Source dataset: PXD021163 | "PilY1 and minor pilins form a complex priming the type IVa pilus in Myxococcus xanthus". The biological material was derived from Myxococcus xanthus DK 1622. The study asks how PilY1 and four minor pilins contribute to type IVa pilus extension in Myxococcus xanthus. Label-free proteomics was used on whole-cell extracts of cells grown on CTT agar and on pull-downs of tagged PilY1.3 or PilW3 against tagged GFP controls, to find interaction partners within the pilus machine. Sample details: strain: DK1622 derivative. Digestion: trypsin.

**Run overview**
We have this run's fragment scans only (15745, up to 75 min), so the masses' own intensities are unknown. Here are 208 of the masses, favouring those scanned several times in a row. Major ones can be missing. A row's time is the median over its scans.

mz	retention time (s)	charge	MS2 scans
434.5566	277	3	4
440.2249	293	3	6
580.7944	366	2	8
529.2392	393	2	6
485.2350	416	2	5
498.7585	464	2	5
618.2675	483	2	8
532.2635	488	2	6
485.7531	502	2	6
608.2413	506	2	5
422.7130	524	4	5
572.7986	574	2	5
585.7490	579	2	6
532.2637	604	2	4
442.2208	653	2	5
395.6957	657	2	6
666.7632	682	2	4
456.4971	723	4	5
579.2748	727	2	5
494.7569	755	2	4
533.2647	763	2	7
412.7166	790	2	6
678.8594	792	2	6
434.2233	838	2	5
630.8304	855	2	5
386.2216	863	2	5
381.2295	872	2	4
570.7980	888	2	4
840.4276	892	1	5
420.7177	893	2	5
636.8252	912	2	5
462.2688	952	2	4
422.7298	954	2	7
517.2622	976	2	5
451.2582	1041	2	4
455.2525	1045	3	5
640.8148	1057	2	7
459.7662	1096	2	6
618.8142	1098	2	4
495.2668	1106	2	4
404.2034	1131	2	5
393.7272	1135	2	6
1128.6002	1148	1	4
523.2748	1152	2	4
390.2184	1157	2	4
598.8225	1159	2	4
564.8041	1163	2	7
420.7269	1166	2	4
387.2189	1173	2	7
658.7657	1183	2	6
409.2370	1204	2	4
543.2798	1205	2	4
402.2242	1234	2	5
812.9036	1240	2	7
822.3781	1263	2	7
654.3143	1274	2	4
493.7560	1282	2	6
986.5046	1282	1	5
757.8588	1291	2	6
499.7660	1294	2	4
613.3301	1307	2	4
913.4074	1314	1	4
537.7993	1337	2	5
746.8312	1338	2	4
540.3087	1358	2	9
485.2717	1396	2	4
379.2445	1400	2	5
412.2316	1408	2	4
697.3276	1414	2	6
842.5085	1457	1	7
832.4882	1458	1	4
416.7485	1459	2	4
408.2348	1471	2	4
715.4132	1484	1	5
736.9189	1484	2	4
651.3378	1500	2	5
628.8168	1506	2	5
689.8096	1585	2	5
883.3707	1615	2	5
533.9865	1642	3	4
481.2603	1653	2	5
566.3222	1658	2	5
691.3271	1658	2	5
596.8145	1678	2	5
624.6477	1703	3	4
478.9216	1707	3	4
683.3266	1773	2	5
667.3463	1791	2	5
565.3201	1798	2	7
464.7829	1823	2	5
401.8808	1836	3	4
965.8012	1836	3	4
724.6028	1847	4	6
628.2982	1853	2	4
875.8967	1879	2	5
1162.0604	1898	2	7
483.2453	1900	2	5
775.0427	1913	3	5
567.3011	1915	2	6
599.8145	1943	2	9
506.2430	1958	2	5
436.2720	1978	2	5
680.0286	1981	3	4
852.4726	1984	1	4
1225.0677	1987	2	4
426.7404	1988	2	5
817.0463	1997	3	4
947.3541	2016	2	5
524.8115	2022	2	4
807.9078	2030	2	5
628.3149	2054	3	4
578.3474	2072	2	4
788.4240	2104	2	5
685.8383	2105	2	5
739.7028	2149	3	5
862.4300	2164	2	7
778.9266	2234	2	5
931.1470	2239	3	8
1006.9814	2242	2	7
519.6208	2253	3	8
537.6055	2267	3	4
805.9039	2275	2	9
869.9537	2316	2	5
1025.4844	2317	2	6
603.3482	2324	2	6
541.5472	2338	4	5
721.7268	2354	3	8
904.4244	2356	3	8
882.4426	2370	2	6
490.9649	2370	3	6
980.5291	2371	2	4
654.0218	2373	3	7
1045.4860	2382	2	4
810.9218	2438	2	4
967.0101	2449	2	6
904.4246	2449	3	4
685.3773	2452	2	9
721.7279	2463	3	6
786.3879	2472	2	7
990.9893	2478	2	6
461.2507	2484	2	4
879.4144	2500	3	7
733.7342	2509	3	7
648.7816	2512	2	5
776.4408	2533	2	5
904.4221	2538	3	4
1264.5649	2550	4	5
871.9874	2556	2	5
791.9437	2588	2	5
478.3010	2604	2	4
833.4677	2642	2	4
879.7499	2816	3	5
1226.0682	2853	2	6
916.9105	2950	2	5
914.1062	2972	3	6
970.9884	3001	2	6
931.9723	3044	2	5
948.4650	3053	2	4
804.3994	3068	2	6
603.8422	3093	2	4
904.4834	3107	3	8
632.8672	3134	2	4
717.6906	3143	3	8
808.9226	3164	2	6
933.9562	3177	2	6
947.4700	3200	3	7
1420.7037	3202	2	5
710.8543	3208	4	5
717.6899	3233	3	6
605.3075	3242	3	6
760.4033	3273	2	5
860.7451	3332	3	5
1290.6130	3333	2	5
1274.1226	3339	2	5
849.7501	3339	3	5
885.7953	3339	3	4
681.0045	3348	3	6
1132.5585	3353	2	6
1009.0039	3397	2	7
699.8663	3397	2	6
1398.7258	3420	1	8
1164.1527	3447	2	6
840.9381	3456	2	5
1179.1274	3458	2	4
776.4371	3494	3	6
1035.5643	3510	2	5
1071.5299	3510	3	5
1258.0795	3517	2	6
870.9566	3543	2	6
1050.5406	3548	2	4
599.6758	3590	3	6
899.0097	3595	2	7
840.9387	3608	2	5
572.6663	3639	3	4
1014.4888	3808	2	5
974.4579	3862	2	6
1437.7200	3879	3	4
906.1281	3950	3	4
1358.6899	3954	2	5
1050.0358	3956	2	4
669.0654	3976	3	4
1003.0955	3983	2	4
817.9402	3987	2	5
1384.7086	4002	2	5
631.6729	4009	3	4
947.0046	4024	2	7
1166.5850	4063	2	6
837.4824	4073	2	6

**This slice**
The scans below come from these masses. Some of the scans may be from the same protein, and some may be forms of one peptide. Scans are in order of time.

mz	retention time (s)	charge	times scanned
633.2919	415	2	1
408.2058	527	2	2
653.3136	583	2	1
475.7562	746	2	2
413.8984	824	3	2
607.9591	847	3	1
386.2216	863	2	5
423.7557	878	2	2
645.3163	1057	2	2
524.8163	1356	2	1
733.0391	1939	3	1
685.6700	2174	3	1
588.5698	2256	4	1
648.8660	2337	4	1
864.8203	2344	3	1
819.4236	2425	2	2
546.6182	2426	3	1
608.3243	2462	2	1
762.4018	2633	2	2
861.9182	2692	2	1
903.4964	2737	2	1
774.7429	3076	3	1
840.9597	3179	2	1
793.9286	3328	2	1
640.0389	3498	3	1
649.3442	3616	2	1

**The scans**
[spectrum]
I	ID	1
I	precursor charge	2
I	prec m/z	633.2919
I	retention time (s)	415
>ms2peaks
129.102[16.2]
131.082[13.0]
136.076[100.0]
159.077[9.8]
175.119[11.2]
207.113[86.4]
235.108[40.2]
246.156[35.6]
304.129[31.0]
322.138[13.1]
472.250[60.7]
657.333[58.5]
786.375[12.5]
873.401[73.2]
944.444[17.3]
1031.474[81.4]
Interpretation: AYSASEGQPEAR
Reliability: 99%
Not ruled out: nothing close
Protein: Membrane protein (MXAN_5625, Q1D0Q9)
Peak annotations: 175.119 y1+ +R | 246.156 y2+ +A | 472.250 y4+ +PE | 657.333 y6+ +GQ | 786.375 y7+ +E | 873.401 y8+ +S | 944.444 y9+ +A | 1031.474 y10+ +S | 235.108 b2+ +AY | 322.138 b3+ +S | 304.129 b3-H2O+ | 207.113 a2+ | 131.082 SA-CO internal | 159.077 SA internal | 136.076 Imm-Y

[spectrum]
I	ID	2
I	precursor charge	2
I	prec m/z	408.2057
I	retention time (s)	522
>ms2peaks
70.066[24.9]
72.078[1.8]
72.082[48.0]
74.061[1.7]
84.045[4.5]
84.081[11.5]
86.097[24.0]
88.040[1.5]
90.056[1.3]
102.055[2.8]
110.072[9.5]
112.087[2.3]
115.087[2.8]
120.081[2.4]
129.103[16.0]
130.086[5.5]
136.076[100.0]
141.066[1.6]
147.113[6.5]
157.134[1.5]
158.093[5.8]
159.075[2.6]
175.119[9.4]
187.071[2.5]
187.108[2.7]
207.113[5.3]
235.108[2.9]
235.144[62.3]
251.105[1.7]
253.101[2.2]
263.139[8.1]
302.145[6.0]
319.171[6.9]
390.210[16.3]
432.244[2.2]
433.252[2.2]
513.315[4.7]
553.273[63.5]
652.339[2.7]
Interpretation: YVYASGR
Reliability: 99%
Not ruled out: nothing close
Protein: Lipoprotein (MXAN_3102, Q1D7R8)
Peak annotations: 175.119 y1+ +R | 319.171 y3+ +SG | 390.210 y4+ +A | 553.273 y5+ +Y | 652.339 y6+ +V | 263.139 b2+ +YV | 158.093 y1-NH3+ | 302.145 y3-NH3+ | 235.144 a2+ | 141.066 AS-H2O internal | 159.075 AS internal | 207.113 YA-CO internal | 235.108 YA internal | 72.082 Imm-V | 112.087 Imm-R-NH3 | 136.076 Imm-Y

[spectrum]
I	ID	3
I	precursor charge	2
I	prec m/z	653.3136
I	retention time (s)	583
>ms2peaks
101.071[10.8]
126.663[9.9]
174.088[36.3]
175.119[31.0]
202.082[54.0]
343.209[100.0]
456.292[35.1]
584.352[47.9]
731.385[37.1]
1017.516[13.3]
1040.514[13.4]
Interpretation: NSSSAQM[Oxidation]GALPAR
Reliability: 99%
Not ruled out: nothing close
Protein: Lipoprotein (MXAN_3102, Q1D7R8)
Peak annotations: 175.119 y1+ +R | 343.209 y3+ +PA | 456.292 y4+ +L | 584.352 y6+ +GA | 731.385 y7+ +M[Oxidation] | 1017.516 y10+ +SAQ | 202.082 b2+ +NS | 174.088 a2+ | 101.071 Imm-Q

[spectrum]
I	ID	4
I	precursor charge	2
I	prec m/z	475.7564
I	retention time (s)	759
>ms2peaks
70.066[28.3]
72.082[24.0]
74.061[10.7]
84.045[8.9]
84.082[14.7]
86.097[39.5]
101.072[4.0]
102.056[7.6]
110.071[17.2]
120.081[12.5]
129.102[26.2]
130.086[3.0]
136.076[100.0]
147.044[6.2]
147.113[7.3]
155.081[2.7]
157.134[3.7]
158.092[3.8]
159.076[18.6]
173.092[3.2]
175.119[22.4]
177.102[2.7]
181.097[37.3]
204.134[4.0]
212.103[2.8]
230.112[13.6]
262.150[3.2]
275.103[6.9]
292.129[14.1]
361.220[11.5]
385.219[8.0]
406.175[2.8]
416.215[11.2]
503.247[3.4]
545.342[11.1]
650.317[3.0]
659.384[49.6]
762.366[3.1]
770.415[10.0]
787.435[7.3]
Interpretation: YQNAIVSR
Reliability: 99%
Not ruled out: nothing close
Protein: protein-secreting ATPase (gspE, Q1D9E1)
Peak annotations: 175.119 y1+ +R | 262.150 y2+ +S | 361.220 y3+ +V | 545.342 y5+ +AI | 659.384 y6+ +N | 787.435 y7+ +Q | 292.129 b2+ +YQ | 406.175 b3+ +N | 158.092 y1-NH3+ | 770.415 y7-NH3+ | 385.219 y7-H2O++ | 275.103 b2-NH3+ | 72.082 Imm-V | 84.045 Imm-Q-NH3 | 86.097 Imm-L/I | 101.072 Imm-Q | 136.076 Imm-Y

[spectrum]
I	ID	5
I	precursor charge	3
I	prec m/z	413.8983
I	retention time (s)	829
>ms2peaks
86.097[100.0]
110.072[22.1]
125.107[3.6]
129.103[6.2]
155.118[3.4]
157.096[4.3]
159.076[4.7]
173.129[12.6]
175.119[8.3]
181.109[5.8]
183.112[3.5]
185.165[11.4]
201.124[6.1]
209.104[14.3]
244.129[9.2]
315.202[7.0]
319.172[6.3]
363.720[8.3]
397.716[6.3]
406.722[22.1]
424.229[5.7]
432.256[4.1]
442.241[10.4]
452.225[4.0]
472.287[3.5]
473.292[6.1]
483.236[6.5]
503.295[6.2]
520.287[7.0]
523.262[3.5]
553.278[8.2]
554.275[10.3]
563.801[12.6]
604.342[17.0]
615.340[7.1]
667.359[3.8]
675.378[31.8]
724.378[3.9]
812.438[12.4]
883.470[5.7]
Interpretation: LSGVAHATAIGSR
Reliability: 99%
Not ruled out: nothing close
Protein: Lipoprotein (MXAN_3102, Q1D7R8)
Peak annotations: 175.119 y1+ +R | 319.172 y3+ +GS | 432.256 y4+ +I | 503.295 y5+ +A | 604.342 y6+ +T | 675.378 y7+ +A | 812.438 y8+ +H | 406.722 y8++ | 883.470 y9+ +A | 442.241 y9++ | 520.287 y11++ +GV | 563.801 y12++ +S | 201.124 b2+ +LS | 397.716 y8-H2O++ | 183.112 b2-H2O+ | 173.129 a2+ | 129.103 GV-CO internal | 157.096 GV internal | 181.109 AH-CO internal | 209.104 AH internal | 244.129 SGV internal | 86.097 Imm-L/I | 110.072 Imm-H

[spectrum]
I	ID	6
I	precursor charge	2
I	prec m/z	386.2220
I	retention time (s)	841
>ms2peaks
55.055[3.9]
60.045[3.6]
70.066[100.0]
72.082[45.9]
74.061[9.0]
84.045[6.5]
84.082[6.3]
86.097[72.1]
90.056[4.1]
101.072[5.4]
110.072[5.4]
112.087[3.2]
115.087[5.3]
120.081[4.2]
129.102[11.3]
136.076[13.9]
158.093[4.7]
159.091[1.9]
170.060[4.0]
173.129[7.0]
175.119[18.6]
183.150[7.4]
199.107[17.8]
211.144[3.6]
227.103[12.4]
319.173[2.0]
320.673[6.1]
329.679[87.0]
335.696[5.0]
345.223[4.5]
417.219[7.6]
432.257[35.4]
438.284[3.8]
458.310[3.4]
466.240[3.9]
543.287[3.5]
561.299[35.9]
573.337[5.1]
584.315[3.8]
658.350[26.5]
Interpretation: LPESGLR
Reliability: 85%
Not ruled out: TPDVIAR 10%
Different peptides fit this precursor.
Protein: Uncharacterized protein (MXAN_7212, Q1CW98)
Peak annotations under the best match: 175.119 y1+ +R | 345.223 y3+ +GL | 432.257 y4+ +S | 561.299 y5+ +E | 658.350 y6+ +P | 329.679 y6++ | 211.144 b2+ +LP | 158.093 y1-NH3+ | 543.287 y5-H2O+ | 320.673 y6-H2O++ | 183.150 a2+ | 199.107 PE-CO internal | 227.103 PE internal | 60.045 Imm-S | 70.066 Imm-P | 84.045 Imm-E-H2O | 86.097 Imm-L/I | 112.087 Imm-R-NH3

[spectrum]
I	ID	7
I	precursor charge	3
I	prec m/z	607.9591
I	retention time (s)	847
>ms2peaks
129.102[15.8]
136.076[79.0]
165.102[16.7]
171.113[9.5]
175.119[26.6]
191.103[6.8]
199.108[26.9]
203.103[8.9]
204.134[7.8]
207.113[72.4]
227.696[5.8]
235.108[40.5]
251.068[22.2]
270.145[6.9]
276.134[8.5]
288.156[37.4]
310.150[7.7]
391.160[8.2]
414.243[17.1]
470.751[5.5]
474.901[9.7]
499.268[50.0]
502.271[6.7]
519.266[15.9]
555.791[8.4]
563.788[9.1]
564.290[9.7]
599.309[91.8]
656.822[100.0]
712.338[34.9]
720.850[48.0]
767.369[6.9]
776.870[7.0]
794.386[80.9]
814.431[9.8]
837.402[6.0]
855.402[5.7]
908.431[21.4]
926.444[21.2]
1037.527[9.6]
Interpretation: AYFQDAEGGQGQRPAAR
Reliability: 99%
Not ruled out: nothing close
Protein: Phenylalanine--tRNA ligase beta subunit (pheT, Q1D6D9)
Peak annotations: 175.119 y1+ +R | 414.243 y4+ +PAA | 499.268 y10++ | 563.788 y11++ +E | 599.309 y12++ +A | 656.822 y13++ +D | 720.850 y14++ +Q | 794.386 y15++ +F | 235.108 b2+ +AY | 712.338 y14-NH3++ | 207.113 a2+ | 276.134 FQ internal | 391.160 FQD internal | 136.076 Imm-Y | 564.290 y11++ M+1

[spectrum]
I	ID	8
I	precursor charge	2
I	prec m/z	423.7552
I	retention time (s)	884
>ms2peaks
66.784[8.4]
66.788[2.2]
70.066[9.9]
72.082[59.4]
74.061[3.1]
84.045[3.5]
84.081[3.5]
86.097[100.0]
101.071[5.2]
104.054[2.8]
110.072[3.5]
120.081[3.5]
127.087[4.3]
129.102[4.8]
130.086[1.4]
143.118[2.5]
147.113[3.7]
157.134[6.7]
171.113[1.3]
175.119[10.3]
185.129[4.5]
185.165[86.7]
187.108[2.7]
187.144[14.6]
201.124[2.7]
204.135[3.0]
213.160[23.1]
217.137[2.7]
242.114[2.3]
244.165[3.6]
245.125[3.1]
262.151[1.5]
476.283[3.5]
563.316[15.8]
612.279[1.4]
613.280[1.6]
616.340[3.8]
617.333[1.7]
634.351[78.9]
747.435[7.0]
Interpretation: VLATTVSR
Reliability: 99%
Not ruled out: nothing close
Protein: histidinol-phosphate transaminase (hisC, Q1D4M0)
Peak annotations: 175.119 y1+ +R | 262.151 y2+ +S | 563.316 y5+ +TTV | 634.351 y6+ +A | 747.435 y7+ +L | 213.160 b2+ +VL | 245.125 y2-NH3+ | 616.340 y6-H2O+ | 185.165 a2+ | 157.134 LA-CO internal | 185.129 LA internal | 187.108 VS internal | 201.124 TV internal | 72.082 Imm-V | 74.061 Imm-T | 86.097 Imm-L/I

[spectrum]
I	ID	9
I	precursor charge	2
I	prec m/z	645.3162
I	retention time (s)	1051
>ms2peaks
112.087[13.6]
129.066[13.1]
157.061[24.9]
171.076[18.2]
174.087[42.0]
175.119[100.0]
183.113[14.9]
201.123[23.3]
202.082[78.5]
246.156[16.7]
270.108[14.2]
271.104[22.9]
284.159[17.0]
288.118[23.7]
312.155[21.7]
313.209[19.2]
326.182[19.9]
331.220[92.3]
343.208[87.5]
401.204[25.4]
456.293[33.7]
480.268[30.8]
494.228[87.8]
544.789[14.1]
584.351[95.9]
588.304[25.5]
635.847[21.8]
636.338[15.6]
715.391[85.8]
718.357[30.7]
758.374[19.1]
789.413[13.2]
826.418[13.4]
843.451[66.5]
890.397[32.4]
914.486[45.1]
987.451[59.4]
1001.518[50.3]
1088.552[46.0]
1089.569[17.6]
Compared with scan 3, this peptide measures about 15.99 Da lighter. The peaks in common include that scan's b2+, y1+, y3+, y4+ and y6+. Shifted by that mass: scan 3's y7+ to 715.391, y10+ to 1001.518.
Interpretation: NSSSAQMGALPAR
Reliability: 99%
Not ruled out: nothing close
Protein: Lipoprotein (MXAN_3102, Q1D7R8)
Peak annotations: 175.119 y1+ +R | 246.156 y2+ +A | 343.208 y3+ +P | 456.293 y4+ +L | 584.351 y6+ +GA | 715.391 y7+ +M | 843.451 y8+ +Q | 914.486 y9+ +A | 1001.518 y10+ +S | 1088.552 y11+ +S | 202.082 b2+ +NS | 326.182 y3-NH3+ | 826.418 y8-NH3+ | 271.104 b3-H2O+ | 174.087 a2+ | 129.066 GA internal | 112.087 Imm-R-NH3

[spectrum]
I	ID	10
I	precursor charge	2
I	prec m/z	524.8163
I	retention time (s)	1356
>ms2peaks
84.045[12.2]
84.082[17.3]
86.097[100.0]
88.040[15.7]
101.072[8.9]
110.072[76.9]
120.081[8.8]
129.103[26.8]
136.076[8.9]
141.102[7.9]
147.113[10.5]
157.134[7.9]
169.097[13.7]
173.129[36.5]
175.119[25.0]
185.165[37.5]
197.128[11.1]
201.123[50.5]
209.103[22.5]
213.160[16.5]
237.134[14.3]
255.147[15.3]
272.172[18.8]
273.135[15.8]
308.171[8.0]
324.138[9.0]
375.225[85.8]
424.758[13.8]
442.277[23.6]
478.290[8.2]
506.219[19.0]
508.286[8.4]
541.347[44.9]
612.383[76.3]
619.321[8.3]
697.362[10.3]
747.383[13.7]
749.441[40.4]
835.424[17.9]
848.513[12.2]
Interpretation: SLVHAVAVPR
Reliability: 99%
Not ruled out: nothing close
Protein: Polysaccharide deacetylase domain protein (MXAN_1945, Q1DAZ0)
Peak annotations: 175.119 y1+ +R | 272.172 y2+ +P | 442.277 y4+ +AV | 541.347 y5+ +V | 612.383 y6+ +A | 749.441 y7+ +H | 375.225 y7++ | 848.513 y8+ +V | 424.758 y8++ | 201.123 b2+ +SL | 508.286 b5+ +VHA | 255.147 y2-NH3+ | 173.129 a2+ | 185.165 LV-CO internal | 197.128 VP internal | 209.103 HA internal | 213.160 LV internal | 237.134 VH internal | 308.171 VHA internal | 86.097 Imm-L/I | 110.072 Imm-H

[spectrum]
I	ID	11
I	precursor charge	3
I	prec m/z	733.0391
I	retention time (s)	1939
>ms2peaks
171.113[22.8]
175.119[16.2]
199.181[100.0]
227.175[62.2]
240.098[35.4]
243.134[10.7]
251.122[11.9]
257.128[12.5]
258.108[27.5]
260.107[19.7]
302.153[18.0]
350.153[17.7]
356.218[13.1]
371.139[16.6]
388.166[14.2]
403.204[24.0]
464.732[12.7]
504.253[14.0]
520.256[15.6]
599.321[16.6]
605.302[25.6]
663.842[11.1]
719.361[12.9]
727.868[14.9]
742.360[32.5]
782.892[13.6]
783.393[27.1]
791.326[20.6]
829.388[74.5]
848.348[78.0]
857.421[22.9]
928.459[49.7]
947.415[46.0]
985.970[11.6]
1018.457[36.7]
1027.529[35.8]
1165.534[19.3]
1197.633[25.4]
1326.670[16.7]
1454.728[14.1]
Interpretation: LLEQMQQEGLVVSHTNSQR
Reliability: 99%
Not ruled out: nothing close
Protein: Uncharacterized protein (MXAN_1355, Q1DCL1)
Peak annotations: 175.119 y1+ +R | 504.253 y4+ +NSQ | 605.302 y5+ +T | 742.360 y6+ +H | 829.388 y7+ +S | 928.459 y8+ +V | 464.732 y8++ | 1027.529 y9+ +V | 1197.633 y11+ +GL | 599.321 y11++ | 1326.670 y12+ +E | 663.842 y12++ | 1454.728 y13+ +Q | 727.868 y13++ | 857.421 y15++ +MQ | 985.970 y17++ +EQ | 227.175 b2+ +LL | 356.218 b3+ +E | 719.361 y13-NH3++ | 782.892 y14-H2O++ | 783.393 y14-NH3++ | 199.181 a2+ | 171.113 GL internal | 240.098 EQ-H2O internal | 243.134 LE internal | 258.108 EQ internal | 260.107 QM internal | 388.166 QMQ internal

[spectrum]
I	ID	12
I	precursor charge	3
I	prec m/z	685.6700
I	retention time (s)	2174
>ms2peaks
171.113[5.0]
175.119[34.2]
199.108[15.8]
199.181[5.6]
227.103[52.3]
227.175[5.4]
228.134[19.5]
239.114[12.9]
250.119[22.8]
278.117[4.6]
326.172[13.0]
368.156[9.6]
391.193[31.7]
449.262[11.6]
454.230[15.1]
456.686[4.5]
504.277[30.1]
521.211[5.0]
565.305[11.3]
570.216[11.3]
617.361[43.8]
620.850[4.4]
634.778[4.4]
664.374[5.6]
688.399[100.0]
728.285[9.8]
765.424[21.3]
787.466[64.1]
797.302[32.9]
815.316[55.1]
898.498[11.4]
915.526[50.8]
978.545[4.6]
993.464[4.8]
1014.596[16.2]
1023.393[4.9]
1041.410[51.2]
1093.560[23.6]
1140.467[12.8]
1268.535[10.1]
Interpretation: THESDTGSPEVQVALLSER
Reliability: 99%
Not ruled out: nothing close
Protein: Small ribosomal subunit protein uS15 (rpsO, Q1DAM2)
Peak annotations: 175.119 y1+ +R | 391.193 y3+ +SE | 504.277 y4+ +L | 617.361 y5+ +L | 688.399 y6+ +A | 787.466 y7+ +V | 915.526 y8+ +Q | 1014.596 y9+ +V | 620.850 y11++ +PE | 239.114 b2+ +TH | 368.156 b3+ +E | 570.216 b5+ +SD | 728.285 b7+ +TG | 815.316 b8+ +S | 456.686 b9++ +P | 1041.410 b10+ +E | 521.211 b10++ | 1268.535 b12+ +VQ | 634.778 b12++ | 898.498 y8-NH3+ | 449.262 y8-H2O++ | 797.302 b8-H2O+ | 1023.393 b10-H2O+ | 171.113 VA internal | 199.108 PE-CO internal | 199.181 LL-CO internal | 227.103 PE internal | 227.175 LL internal | 228.134 VQ internal | 326.172 PEV internal | 454.230 PEVQ internal
Likely co-fragmented peptide: NYDNVTVYLNR (2+), giving 565.305 y4+ | 664.374 y5+ | 765.424 y6+ | 1093.560 y9+

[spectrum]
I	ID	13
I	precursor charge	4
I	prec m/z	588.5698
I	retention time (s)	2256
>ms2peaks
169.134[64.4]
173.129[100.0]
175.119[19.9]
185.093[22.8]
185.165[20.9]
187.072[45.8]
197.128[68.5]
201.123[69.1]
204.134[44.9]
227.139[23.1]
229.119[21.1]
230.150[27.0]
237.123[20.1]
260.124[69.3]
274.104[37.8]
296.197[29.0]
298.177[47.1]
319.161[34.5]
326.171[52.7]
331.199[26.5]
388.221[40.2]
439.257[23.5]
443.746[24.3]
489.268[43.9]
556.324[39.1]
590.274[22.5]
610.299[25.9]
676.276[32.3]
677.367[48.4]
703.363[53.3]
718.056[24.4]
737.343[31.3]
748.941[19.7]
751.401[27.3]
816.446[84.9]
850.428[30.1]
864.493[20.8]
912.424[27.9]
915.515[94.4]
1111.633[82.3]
Interpretation: VTGDLTMHGVTKPVVLDVTGPSK
Reliability: 99%
Not ruled out: nothing close
Protein: YceI-like family protein (MXAN_5877, Q1D009)
Peak annotations: 331.199 y3+ +PSK | 388.221 y4+ +G | 489.268 y5+ +T | 703.363 y7+ +DV | 816.446 y8+ +L | 915.515 y9+ +V | 1111.633 y11+ +PV | 556.324 y11++ | 748.941 y15++ | 751.401 y22+++ | 201.123 b2+ +VT | 912.424 b9+ | 173.129 a2+ | 230.150 a3+ | 169.134 PV-CO internal | 185.093 PS internal | 197.128 PV internal | 229.119 DL internal | 274.104 TGD internal | 296.197 PVV internal

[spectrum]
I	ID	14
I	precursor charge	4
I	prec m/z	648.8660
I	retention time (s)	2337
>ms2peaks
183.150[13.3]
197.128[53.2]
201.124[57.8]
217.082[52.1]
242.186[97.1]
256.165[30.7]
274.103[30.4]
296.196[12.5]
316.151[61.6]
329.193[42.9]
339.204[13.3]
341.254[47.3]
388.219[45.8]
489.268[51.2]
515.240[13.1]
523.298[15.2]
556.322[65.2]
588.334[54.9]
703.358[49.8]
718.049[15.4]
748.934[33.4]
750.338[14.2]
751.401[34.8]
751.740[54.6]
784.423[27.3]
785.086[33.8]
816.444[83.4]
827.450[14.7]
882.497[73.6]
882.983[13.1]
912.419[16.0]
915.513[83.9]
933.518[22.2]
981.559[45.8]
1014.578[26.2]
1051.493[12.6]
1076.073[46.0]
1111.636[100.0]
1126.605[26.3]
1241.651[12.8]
Against scan 13, the neutral mass is about 241.18 Da heavier. Recurring here: that scan's y5+, y7+, y8+, y9+, y11+, y11++, y15++ and y22+++.
Interpretation: LKVTGDLTMHGVTKPVVLDVTGPSK
Reliability: 99%
Not ruled out: nothing close
Protein: YceI-like family protein (MXAN_5877, Q1D009)
Peak annotations: 388.219 y4+ | 489.268 y5+ +T | 588.334 y6+ +V | 703.358 y7+ +D | 816.444 y8+ +L | 915.513 y9+ +V | 1014.578 y10+ +V | 1111.636 y11+ +P | 556.322 y11++ | 748.934 y15++ | 882.983 y17++ +MH | 933.518 y18++ +T | 1076.073 y21++ +GDL | 1126.605 y22++ +T | 751.401 y22+++ | 784.423 y23+++ +V | 242.186 b2+ +LK | 341.254 b3+ +V | 197.128 PV internal | 201.124 VT internal | 274.103 TGD internal | 296.196 PVV internal | 316.151 DVT internal | 751.740 y22+++ M+1

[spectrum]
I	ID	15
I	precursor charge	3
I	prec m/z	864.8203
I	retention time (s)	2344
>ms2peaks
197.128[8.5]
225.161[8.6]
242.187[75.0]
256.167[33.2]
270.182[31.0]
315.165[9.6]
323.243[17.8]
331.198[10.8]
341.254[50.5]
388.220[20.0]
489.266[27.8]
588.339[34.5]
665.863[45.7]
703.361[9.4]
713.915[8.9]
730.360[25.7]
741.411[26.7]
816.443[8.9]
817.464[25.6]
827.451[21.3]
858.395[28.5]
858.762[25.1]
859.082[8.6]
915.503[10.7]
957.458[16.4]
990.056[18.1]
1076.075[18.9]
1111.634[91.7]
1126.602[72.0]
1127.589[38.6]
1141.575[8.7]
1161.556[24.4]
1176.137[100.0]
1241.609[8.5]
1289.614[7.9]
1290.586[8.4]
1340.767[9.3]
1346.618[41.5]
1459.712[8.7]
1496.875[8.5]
The same neutral mass as scan 14, in a different charge state and at about the same time. Shared peaks include scan 14's y5+, y6+, y7+, y8+, y9+, y11+, y21++ and y22++.
Interpretation: LKVTGDLTMHGVTKPVVLDVTGPSK
Reliability: 99%
Not ruled out: nothing close
Protein: YceI-like family protein (MXAN_5877, Q1D009)
Peak annotations: 331.198 y3+ +PSK | 388.220 y4+ +G | 489.266 y5+ +T | 588.339 y6+ +V | 703.361 y7+ +D | 816.443 y8+ +L | 915.503 y9+ +V | 1111.634 y11+ +PV | 1340.767 y13+ +TK | 1496.875 y15+ +GV | 817.464 y16++ +H | 990.056 y19++ +LTM | 1076.075 y21++ +GD | 1126.602 y22++ +T | 1176.137 y23++ +V | 242.187 b2+ +LK | 341.254 b3+ +V | 741.411 b14++ | 225.161 b2-NH3+ | 323.243 b3-H2O+ | 197.128 PV internal

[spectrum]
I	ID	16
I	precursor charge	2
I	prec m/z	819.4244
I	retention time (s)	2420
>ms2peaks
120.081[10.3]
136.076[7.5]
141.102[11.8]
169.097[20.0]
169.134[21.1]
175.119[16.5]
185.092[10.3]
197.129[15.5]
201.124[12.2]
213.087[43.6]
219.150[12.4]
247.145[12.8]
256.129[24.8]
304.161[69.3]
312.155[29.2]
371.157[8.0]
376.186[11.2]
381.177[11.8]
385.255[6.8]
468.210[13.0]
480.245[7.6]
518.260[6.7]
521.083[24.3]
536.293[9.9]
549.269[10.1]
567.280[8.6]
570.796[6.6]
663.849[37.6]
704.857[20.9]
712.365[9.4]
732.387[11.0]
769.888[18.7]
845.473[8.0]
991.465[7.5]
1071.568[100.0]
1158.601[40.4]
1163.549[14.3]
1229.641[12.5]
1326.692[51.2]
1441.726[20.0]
Interpretation: VPDPASPELTIVDER
Reliability: 99%
Not ruled out: nothing close
Protein: Lipoprotein (MXAN_3102, Q1D7R8)
Peak annotations: 175.119 y1+ +R | 304.161 y2+ +E | 518.260 y4+ +VD | 732.387 y6+ +TI | 845.473 y7+ +L | 1071.568 y9+ +PE | 536.293 y9++ | 1158.601 y10+ +S | 1229.641 y11+ +A | 1326.692 y12+ +P | 663.849 y12++ | 1441.726 y13+ +D | 769.888 y14++ +P | 197.129 b2+ +VP | 312.155 b3+ +D | 480.245 b5+ +PA | 567.280 b6+ +S | 570.796 y10-H2O++ | 549.269 b6-H2O+ | 169.134 a2+ | 141.102 PA-CO internal | 169.097 PA internal | 185.092 SP internal | 213.087 PD internal | 256.129 PAS internal | 371.157 DPAS internal | 381.177 PDPA internal | 468.210 PDPAS internal

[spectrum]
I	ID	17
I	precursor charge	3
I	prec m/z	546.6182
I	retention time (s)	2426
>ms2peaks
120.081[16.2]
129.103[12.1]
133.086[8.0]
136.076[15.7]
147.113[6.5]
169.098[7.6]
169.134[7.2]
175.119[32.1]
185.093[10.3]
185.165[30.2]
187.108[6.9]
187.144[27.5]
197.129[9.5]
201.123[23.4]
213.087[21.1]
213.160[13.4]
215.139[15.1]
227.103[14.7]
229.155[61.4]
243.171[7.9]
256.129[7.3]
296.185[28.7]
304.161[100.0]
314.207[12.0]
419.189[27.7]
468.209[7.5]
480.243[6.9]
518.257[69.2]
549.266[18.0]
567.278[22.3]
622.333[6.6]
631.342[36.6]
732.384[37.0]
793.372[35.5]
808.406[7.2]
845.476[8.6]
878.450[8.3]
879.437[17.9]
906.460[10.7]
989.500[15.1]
The same neutral mass as scan 16, in a different charge state and at about the same time. Shared peaks include that scan's b2+, b5+, b6+, y1+, y2+, y4+, y6+ and y7+.
Interpretation: VPDPASPELTIVDER
Reliability: 99%
Not ruled out: nothing close
Protein: Lipoprotein (MXAN_3102, Q1D7R8)
Peak annotations: 175.119 y1+ +R | 304.161 y2+ +E | 419.189 y3+ +D | 518.257 y4+ +V | 631.342 y5+ +I | 732.384 y6+ +T | 845.476 y7+ +L | 197.129 b2+ +VP | 480.243 b5+ +DPA | 567.278 b6+ +S | 793.372 b8+ +PE | 906.460 b9+ +L | 549.266 b6-H2O+ | 989.500 b10-H2O+ | 169.134 a2+ | 169.098 PA internal | 185.093 SP internal | 185.165 IV-CO internal | 187.144 LT-CO internal | 213.087 PD internal | 213.160 IV internal | 215.139 LT internal | 227.103 PE internal | 256.129 PAS internal | 314.207 TIV internal | 468.209 PDPAS internal

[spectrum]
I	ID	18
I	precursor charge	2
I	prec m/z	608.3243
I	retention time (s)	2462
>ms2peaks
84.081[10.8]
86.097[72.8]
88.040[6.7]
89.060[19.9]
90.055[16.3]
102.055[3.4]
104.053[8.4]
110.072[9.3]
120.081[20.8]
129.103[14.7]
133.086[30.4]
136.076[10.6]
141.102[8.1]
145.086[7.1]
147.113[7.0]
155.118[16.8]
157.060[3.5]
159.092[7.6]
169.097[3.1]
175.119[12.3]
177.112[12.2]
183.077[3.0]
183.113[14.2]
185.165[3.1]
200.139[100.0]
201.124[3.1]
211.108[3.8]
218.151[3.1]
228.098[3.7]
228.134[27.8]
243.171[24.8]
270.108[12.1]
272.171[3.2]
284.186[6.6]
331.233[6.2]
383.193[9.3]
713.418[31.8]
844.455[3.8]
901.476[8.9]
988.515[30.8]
Interpretation: NISGMPGDLLAK
Reliability: 99%
Not ruled out: nothing close
Protein: Uncharacterized protein (MXAN_1355, Q1DCL1)
Peak annotations: 147.113 y1+ +K | 218.151 y2+ +A | 331.233 y3+ +L | 713.418 y7+ | 844.455 y8+ +M | 901.476 y9+ +G | 988.515 y10+ +S | 228.134 b2+ +NI | 129.103 y1-H2O+ | 201.124 y2-NH3+ | 211.108 b2-NH3+ | 200.139 a2+ | 270.108 PGD internal | 383.193 PGDL internal | 84.081 Imm-K-NH3 | 86.097 Imm-L/I | 88.040 Imm-D | 104.053 Imm-M

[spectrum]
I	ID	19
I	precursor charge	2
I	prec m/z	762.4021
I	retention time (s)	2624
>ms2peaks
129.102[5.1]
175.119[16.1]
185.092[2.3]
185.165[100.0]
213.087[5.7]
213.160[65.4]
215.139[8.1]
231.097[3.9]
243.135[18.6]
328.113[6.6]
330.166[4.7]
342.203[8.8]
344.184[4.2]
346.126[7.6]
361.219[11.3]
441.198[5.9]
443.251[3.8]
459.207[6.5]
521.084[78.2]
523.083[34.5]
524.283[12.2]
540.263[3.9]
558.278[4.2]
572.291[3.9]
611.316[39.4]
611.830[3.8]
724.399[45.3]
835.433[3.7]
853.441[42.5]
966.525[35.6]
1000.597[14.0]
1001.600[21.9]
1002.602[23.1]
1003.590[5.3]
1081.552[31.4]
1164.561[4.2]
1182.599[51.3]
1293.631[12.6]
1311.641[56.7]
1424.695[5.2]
Interpretation: VLETDLELSYSVR
Reliability: 99%
Not ruled out: nothing close
Protein: Lipoprotein (MXAN_3102, Q1D7R8)
Peak annotations: 175.119 y1+ +R | 361.219 y3+ +SV | 524.283 y4+ +Y | 611.316 y5+ +S | 724.399 y6+ +L | 853.441 y7+ +E | 966.525 y8+ +L | 1081.552 y9+ +D | 1182.599 y10+ +T | 1311.641 y11+ +E | 213.160 b2+ +VL | 342.203 b3+ +E | 443.251 b4+ +T | 558.278 b5+ +D | 835.433 y7-H2O+ | 1293.631 y11-H2O+ | 540.263 b5-H2O+ | 185.165 a2+ | 213.087 ET-H2O internal | 215.139 LE-CO internal | 231.097 ET internal | 243.135 LE internal | 328.113 ETD-H2O internal | 330.166 TDL internal | 344.184 LET internal | 346.126 ETD internal | 459.207 LETD internal

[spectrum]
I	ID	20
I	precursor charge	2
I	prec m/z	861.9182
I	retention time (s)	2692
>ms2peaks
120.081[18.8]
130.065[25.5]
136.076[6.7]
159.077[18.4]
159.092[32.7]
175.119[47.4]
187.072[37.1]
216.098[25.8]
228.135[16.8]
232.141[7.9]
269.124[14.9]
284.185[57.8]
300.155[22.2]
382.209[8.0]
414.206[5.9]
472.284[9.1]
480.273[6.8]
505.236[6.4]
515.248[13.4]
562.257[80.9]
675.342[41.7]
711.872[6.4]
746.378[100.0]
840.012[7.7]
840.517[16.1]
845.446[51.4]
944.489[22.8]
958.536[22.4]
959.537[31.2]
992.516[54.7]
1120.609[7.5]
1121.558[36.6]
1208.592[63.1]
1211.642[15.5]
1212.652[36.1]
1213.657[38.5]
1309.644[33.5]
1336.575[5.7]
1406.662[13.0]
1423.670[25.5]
Interpretation: DALNTSEFVALGTNDR
Reliability: 99%
Not ruled out: nothing close
Protein: Lipoprotein (MXAN_3102, Q1D7R8)
Peak annotations: 175.119 y1+ +R | 505.236 y4+ +TND | 562.257 y5+ +G | 675.342 y6+ +L | 746.378 y7+ +A | 845.446 y8+ +V | 992.516 y9+ +F | 1121.558 y10+ +E | 1208.592 y11+ +S | 1309.644 y12+ +T | 1423.670 y13+ +N | 187.072 b2+ +DA | 300.155 b3+ +L | 515.248 b5+ +NT | 1406.662 y13-NH3+ | 159.077 a2+ | 216.098 NT internal | 228.135 LN internal | 120.081 Imm-F

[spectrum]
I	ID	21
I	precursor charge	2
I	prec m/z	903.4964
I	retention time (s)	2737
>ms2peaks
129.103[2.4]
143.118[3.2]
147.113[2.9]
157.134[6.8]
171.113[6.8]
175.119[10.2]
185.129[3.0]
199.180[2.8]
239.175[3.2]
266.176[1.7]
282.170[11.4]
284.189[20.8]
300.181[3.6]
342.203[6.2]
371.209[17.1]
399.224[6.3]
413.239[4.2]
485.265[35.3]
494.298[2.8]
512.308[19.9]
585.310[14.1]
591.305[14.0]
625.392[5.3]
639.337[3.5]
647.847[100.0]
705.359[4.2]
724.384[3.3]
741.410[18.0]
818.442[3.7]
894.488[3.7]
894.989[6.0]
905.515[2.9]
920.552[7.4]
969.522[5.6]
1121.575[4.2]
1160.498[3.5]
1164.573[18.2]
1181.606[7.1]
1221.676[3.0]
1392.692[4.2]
Interpretation: VAIIDIPDLDRPQNAR
Reliability: 99%
Not ruled out: nothing close
Protein: Lipoprotein (MXAN_3102, Q1D7R8)
Peak annotations: 175.119 y1+ +R | 585.310 y5+ | 741.410 y6+ +R | 969.522 y8+ +LD | 485.265 y8++ | 1181.606 y10+ +PD | 591.305 y10++ | 647.847 y11++ +I | 705.359 y12++ +D | 818.442 y14++ +II | 171.113 b2+ +VA | 512.308 b5+ +IID | 625.392 b6+ +I | 1221.676 b11+ | 724.384 y6-NH3+ | 1164.573 y10-NH3+ | 639.337 y11-NH3++ | 1392.692 y12-NH3+ | 494.298 b5-H2O+ | 143.118 a2+ | 894.488 precursor-H2O++ | 894.989 precursor-NH3++ | 157.134 AI-CO internal | 185.129 AI internal | 342.203 IID internal | 413.239 AIID internal

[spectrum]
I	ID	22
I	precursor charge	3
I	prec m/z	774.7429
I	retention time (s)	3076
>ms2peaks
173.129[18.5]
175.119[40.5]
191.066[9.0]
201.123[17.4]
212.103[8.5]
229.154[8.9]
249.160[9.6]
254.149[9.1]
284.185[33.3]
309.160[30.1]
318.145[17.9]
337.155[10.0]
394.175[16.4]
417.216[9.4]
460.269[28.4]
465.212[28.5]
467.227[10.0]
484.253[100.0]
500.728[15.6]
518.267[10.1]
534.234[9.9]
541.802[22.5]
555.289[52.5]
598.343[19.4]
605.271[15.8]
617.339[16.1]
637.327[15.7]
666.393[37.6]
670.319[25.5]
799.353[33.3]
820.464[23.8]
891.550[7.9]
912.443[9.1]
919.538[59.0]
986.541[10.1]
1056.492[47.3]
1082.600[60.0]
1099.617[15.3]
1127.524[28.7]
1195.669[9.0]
Interpretation: RPALEVPGVYLAGSLEDAPPDR
Reliability: 99%
Not ruled out: nothing close
Protein: Uncharacterized protein (MXAN_5884, Q1D002)
Peak annotations: 175.119 y1+ +R | 484.253 y4+ +PPD | 555.289 y5+ +A | 670.319 y6+ +D | 799.353 y7+ +E | 912.443 y8+ +L | 1056.492 y10+ +GS | 1127.524 y11+ +A | 666.393 b6+ | 820.464 b8+ +PG | 919.538 b9+ +V | 460.269 b9++ | 1082.600 b10+ +Y | 541.802 b10++ | 1195.669 b11+ +L | 598.343 b11++ | 467.227 y4-NH3+ | 173.129 SL-CO internal | 201.123 SL internal | 254.149 VPG internal

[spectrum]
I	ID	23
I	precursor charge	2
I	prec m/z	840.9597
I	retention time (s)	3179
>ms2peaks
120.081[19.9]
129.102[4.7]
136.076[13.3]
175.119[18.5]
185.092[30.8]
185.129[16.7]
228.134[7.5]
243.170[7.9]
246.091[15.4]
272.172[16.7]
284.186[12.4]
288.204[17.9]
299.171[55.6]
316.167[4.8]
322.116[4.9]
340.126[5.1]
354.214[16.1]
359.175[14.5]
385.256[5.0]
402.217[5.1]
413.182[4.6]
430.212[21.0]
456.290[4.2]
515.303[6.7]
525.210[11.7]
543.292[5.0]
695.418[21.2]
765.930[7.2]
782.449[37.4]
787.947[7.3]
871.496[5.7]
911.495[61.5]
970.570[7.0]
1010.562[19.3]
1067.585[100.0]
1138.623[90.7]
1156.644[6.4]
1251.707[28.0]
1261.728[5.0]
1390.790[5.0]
Interpretation: ALNMLAGVESPAAALPR
Reliability: 99%
Not ruled out: nothing close
Protein: General secretion pathway protein L (MXAN_2504, Q1D9F0)
Peak annotations: 175.119 y1+ +R | 272.172 y2+ +P | 385.256 y3+ +L | 456.290 y4+ +A | 695.418 y7+ +PAA | 782.449 y8+ +S | 911.495 y9+ +E | 1010.562 y10+ +V | 1067.585 y11+ +G | 1138.623 y12+ +A | 1251.707 y13+ +L | 185.129 b2+ +AL | 299.171 b3+ +N | 430.212 b4+ +M | 543.292 b5+ +L | 413.182 b4-NH3+ | 402.217 a4+ | 515.303 a5+ | 185.092 SP internal | 228.134 LN internal | 246.091 NM internal | 316.167 MLA internal | 359.175 LNM internal
Likely co-fragmented peptide: SDHNAWVQAVVADLR (2+), giving 288.204 y2+ | 340.126 b3+ | 871.496 y8+ | 970.570 y9+ | 1156.644 y10+

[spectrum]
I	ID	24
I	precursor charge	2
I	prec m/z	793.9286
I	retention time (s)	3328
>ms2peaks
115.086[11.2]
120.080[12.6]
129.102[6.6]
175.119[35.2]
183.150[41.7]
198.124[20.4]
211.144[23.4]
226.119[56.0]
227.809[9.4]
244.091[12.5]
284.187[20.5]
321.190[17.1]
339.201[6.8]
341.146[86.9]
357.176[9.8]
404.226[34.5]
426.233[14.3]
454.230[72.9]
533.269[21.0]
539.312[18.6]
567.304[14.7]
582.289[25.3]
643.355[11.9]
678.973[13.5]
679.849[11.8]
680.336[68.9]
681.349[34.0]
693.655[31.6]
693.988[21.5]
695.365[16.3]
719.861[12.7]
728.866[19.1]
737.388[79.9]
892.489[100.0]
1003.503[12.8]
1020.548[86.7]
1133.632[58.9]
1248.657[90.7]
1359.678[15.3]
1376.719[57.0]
Interpretation: LPQDLQVIFETGAR
Reliability: 99%
Not ruled out: nothing close
Protein: DUF423 domain-containing protein (MXAN_2377, Q1D9S6)
Peak annotations: 175.119 y1+ +R | 404.226 y4+ +TGA | 533.269 y5+ +E | 680.336 y6+ +F | 892.489 y8+ +VI | 1020.548 y9+ +Q | 1133.632 y10+ +L | 1248.657 y11+ +D | 1376.719 y12+ +Q | 737.388 y13++ +P | 211.144 b2+ +LP | 339.201 b3+ +Q | 454.230 b4+ +D | 321.190 b3-H2O+ | 183.150 a2+ | 426.233 a4+ | 198.124 PQ-CO internal | 226.119 PQ internal | 244.091 QD internal | 341.146 PQD internal | 357.176 QDL internal | 582.289 PQDLQ internal | 120.080 Imm-F

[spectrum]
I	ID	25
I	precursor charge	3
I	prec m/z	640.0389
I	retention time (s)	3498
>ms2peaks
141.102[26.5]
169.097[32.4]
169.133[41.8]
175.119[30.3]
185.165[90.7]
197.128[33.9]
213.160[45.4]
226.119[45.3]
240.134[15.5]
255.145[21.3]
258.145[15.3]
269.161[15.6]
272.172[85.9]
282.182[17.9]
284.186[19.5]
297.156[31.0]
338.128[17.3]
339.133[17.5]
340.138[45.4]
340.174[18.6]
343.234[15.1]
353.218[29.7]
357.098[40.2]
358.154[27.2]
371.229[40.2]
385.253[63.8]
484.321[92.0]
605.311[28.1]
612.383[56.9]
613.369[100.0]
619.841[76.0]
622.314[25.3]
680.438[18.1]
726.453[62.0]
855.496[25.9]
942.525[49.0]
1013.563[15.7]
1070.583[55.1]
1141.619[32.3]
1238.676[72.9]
Interpretation: IVSALPVPAGASELEVIPR
Reliability: 99%
Not ruled out: nothing close
Protein: Lipoprotein (MXAN_3102, Q1D7R8)
Peak annotations: 175.119 y1+ +R | 272.172 y2+ +P | 385.253 y3+ +I | 613.369 y5+ +EV | 726.453 y6+ +L | 855.496 y7+ +E | 942.525 y8+ +S | 1013.563 y9+ +A | 1070.583 y10+ +G | 1141.619 y11+ +A | 1238.676 y12+ +P | 619.841 y12++ | 213.160 b2+ +IV | 371.229 b4+ +SA | 680.438 b7+ +LPV | 255.145 y2-NH3+ | 282.182 b3-H2O+ | 353.218 b4-H2O+ | 185.165 a2+ | 343.234 a4+ | 141.102 PA-CO internal | 169.097 PA internal | 169.133 PV-CO internal | 197.128 PV internal | 226.119 PAG internal | 240.134 VSA-H2O internal | 258.145 VSA internal | 297.156 PAGA internal

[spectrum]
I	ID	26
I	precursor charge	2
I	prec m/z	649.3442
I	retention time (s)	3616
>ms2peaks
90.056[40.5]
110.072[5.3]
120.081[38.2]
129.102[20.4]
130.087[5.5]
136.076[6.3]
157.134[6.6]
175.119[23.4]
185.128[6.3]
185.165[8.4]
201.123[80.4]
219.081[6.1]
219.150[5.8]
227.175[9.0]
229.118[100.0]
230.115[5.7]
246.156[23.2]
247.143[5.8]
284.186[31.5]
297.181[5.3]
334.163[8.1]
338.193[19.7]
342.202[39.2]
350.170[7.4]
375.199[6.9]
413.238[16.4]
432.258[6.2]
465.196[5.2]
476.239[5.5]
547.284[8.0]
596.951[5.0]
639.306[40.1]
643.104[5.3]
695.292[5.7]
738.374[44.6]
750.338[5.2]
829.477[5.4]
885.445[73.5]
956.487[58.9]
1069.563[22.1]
Interpretation: DLLAFVYTEAR
Reliability: 99%
Not ruled out: nothing close
Protein: Uncharacterized protein (MXAN_2087, Q1DAK7)
Peak annotations: 175.119 y1+ +R | 246.156 y2+ +A | 375.199 y3+ +E | 476.239 y4+ +T | 639.306 y5+ +Y | 738.374 y6+ +V | 885.445 y7+ +F | 956.487 y8+ +A | 1069.563 y9+ +L | 229.118 b2+ +DL | 342.202 b3+ +L | 413.238 b4+ +A | 201.123 a2+ | 157.134 LA-CO internal | 185.128 LA internal | 219.150 FV-CO internal | 227.175 LL internal | 247.143 FV internal | 465.196 YTEA internal | 120.081 Imm-F | 136.076 Imm-Y

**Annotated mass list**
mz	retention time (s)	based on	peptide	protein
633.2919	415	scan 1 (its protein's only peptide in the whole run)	AYSASEGQPEAR	Membrane protein (Q1D0Q9) (rests on one peptide)
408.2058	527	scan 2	YVYASGR	Lipoprotein (Q1D7R8)
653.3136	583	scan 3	NSSSAQM[Oxidation]GALPAR	Lipoprotein (Q1D7R8)
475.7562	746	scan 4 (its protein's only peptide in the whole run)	YQNAIVSR	gspE (rests on one peptide)
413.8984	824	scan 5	LSGVAHATAIGSR	Lipoprotein (Q1D7R8)
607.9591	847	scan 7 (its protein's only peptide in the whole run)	AYFQDAEGGQGQRPAAR	pheT (rests on one peptide)
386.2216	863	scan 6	LPESGLR	Uncharacterized protein (Q1CW98)
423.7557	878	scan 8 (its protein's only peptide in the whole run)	VLATTVSR	hisC (rests on one peptide)
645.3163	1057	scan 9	NSSSAQMGALPAR	Lipoprotein (Q1D7R8)
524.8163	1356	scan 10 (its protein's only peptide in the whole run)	SLVHAVAVPR	Polysaccharide deacetylase domain protein (Q1DAZ0) (rests on one peptide)
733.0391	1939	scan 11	LLEQMQQEGLVVSHTNSQR	Uncharacterized protein (Q1DCL1)
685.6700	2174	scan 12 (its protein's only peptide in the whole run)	THESDTGSPEVQVALLSER	rpsO (rests on one peptide)
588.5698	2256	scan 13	VTGDLTMHGVTKPVVLDVTGPSK	YceI-like family protein (Q1D009)
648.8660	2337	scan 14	LKVTGDLTMHGVTKPVVLDVTGPSK	YceI-like family protein (Q1D009)
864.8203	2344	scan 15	LKVTGDLTMHGVTKPVVLDVTGPSK	YceI-like family protein (Q1D009)
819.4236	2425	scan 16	VPDPASPELTIVDER	Lipoprotein (Q1D7R8)
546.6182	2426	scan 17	VPDPASPELTIVDER	Lipoprotein (Q1D7R8)
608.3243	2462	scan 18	NISGMPGDLLAK	Uncharacterized protein (Q1DCL1)
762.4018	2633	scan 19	VLETDLELSYSVR	Lipoprotein (Q1D7R8)
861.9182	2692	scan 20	DALNTSEFVALGTNDR	Lipoprotein (Q1D7R8)
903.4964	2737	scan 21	VAIIDIPDLDRPQNAR	Lipoprotein (Q1D7R8)
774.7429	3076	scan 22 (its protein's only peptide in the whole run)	RPALEVPGVYLAGSLEDAPPDR	Uncharacterized protein (Q1D002) (rests on one peptide)
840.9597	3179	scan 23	ALNMLAGVESPAAALPR	General secretion pathway protein L (Q1D9F0)
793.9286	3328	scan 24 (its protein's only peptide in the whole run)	LPQDLQVIFETGAR	DUF423 domain-containing protein (Q1D9S6) (rests on one peptide)
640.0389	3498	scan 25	IVSALPVPAGASELEVIPR	Lipoprotein (Q1D7R8)
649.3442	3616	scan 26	DLLAFVYTEAR	Uncharacterized protein (Q1DAK7)

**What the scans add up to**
- Scans 2, 3, 5, 9, 16, 17, 19, 20, 21 and 25: 8 peptides of Lipoprotein (MXAN_3102, Q1D7R8). These scans cover residues 275-323, 337-349, 363-377, 411-429 and 498-513 of its 538 residues.
- Scans 11 and 18: 2 peptides of Uncharacterized protein (MXAN_1355, Q1DCL1). These scans cover residues 82-93 and 105-123 of its 141 residues.
- Scans 13, 14 and 15: 2 peptides of YceI-like family protein (MXAN_5877, Q1D009). These scans cover residues 117-141 of its 204 residues.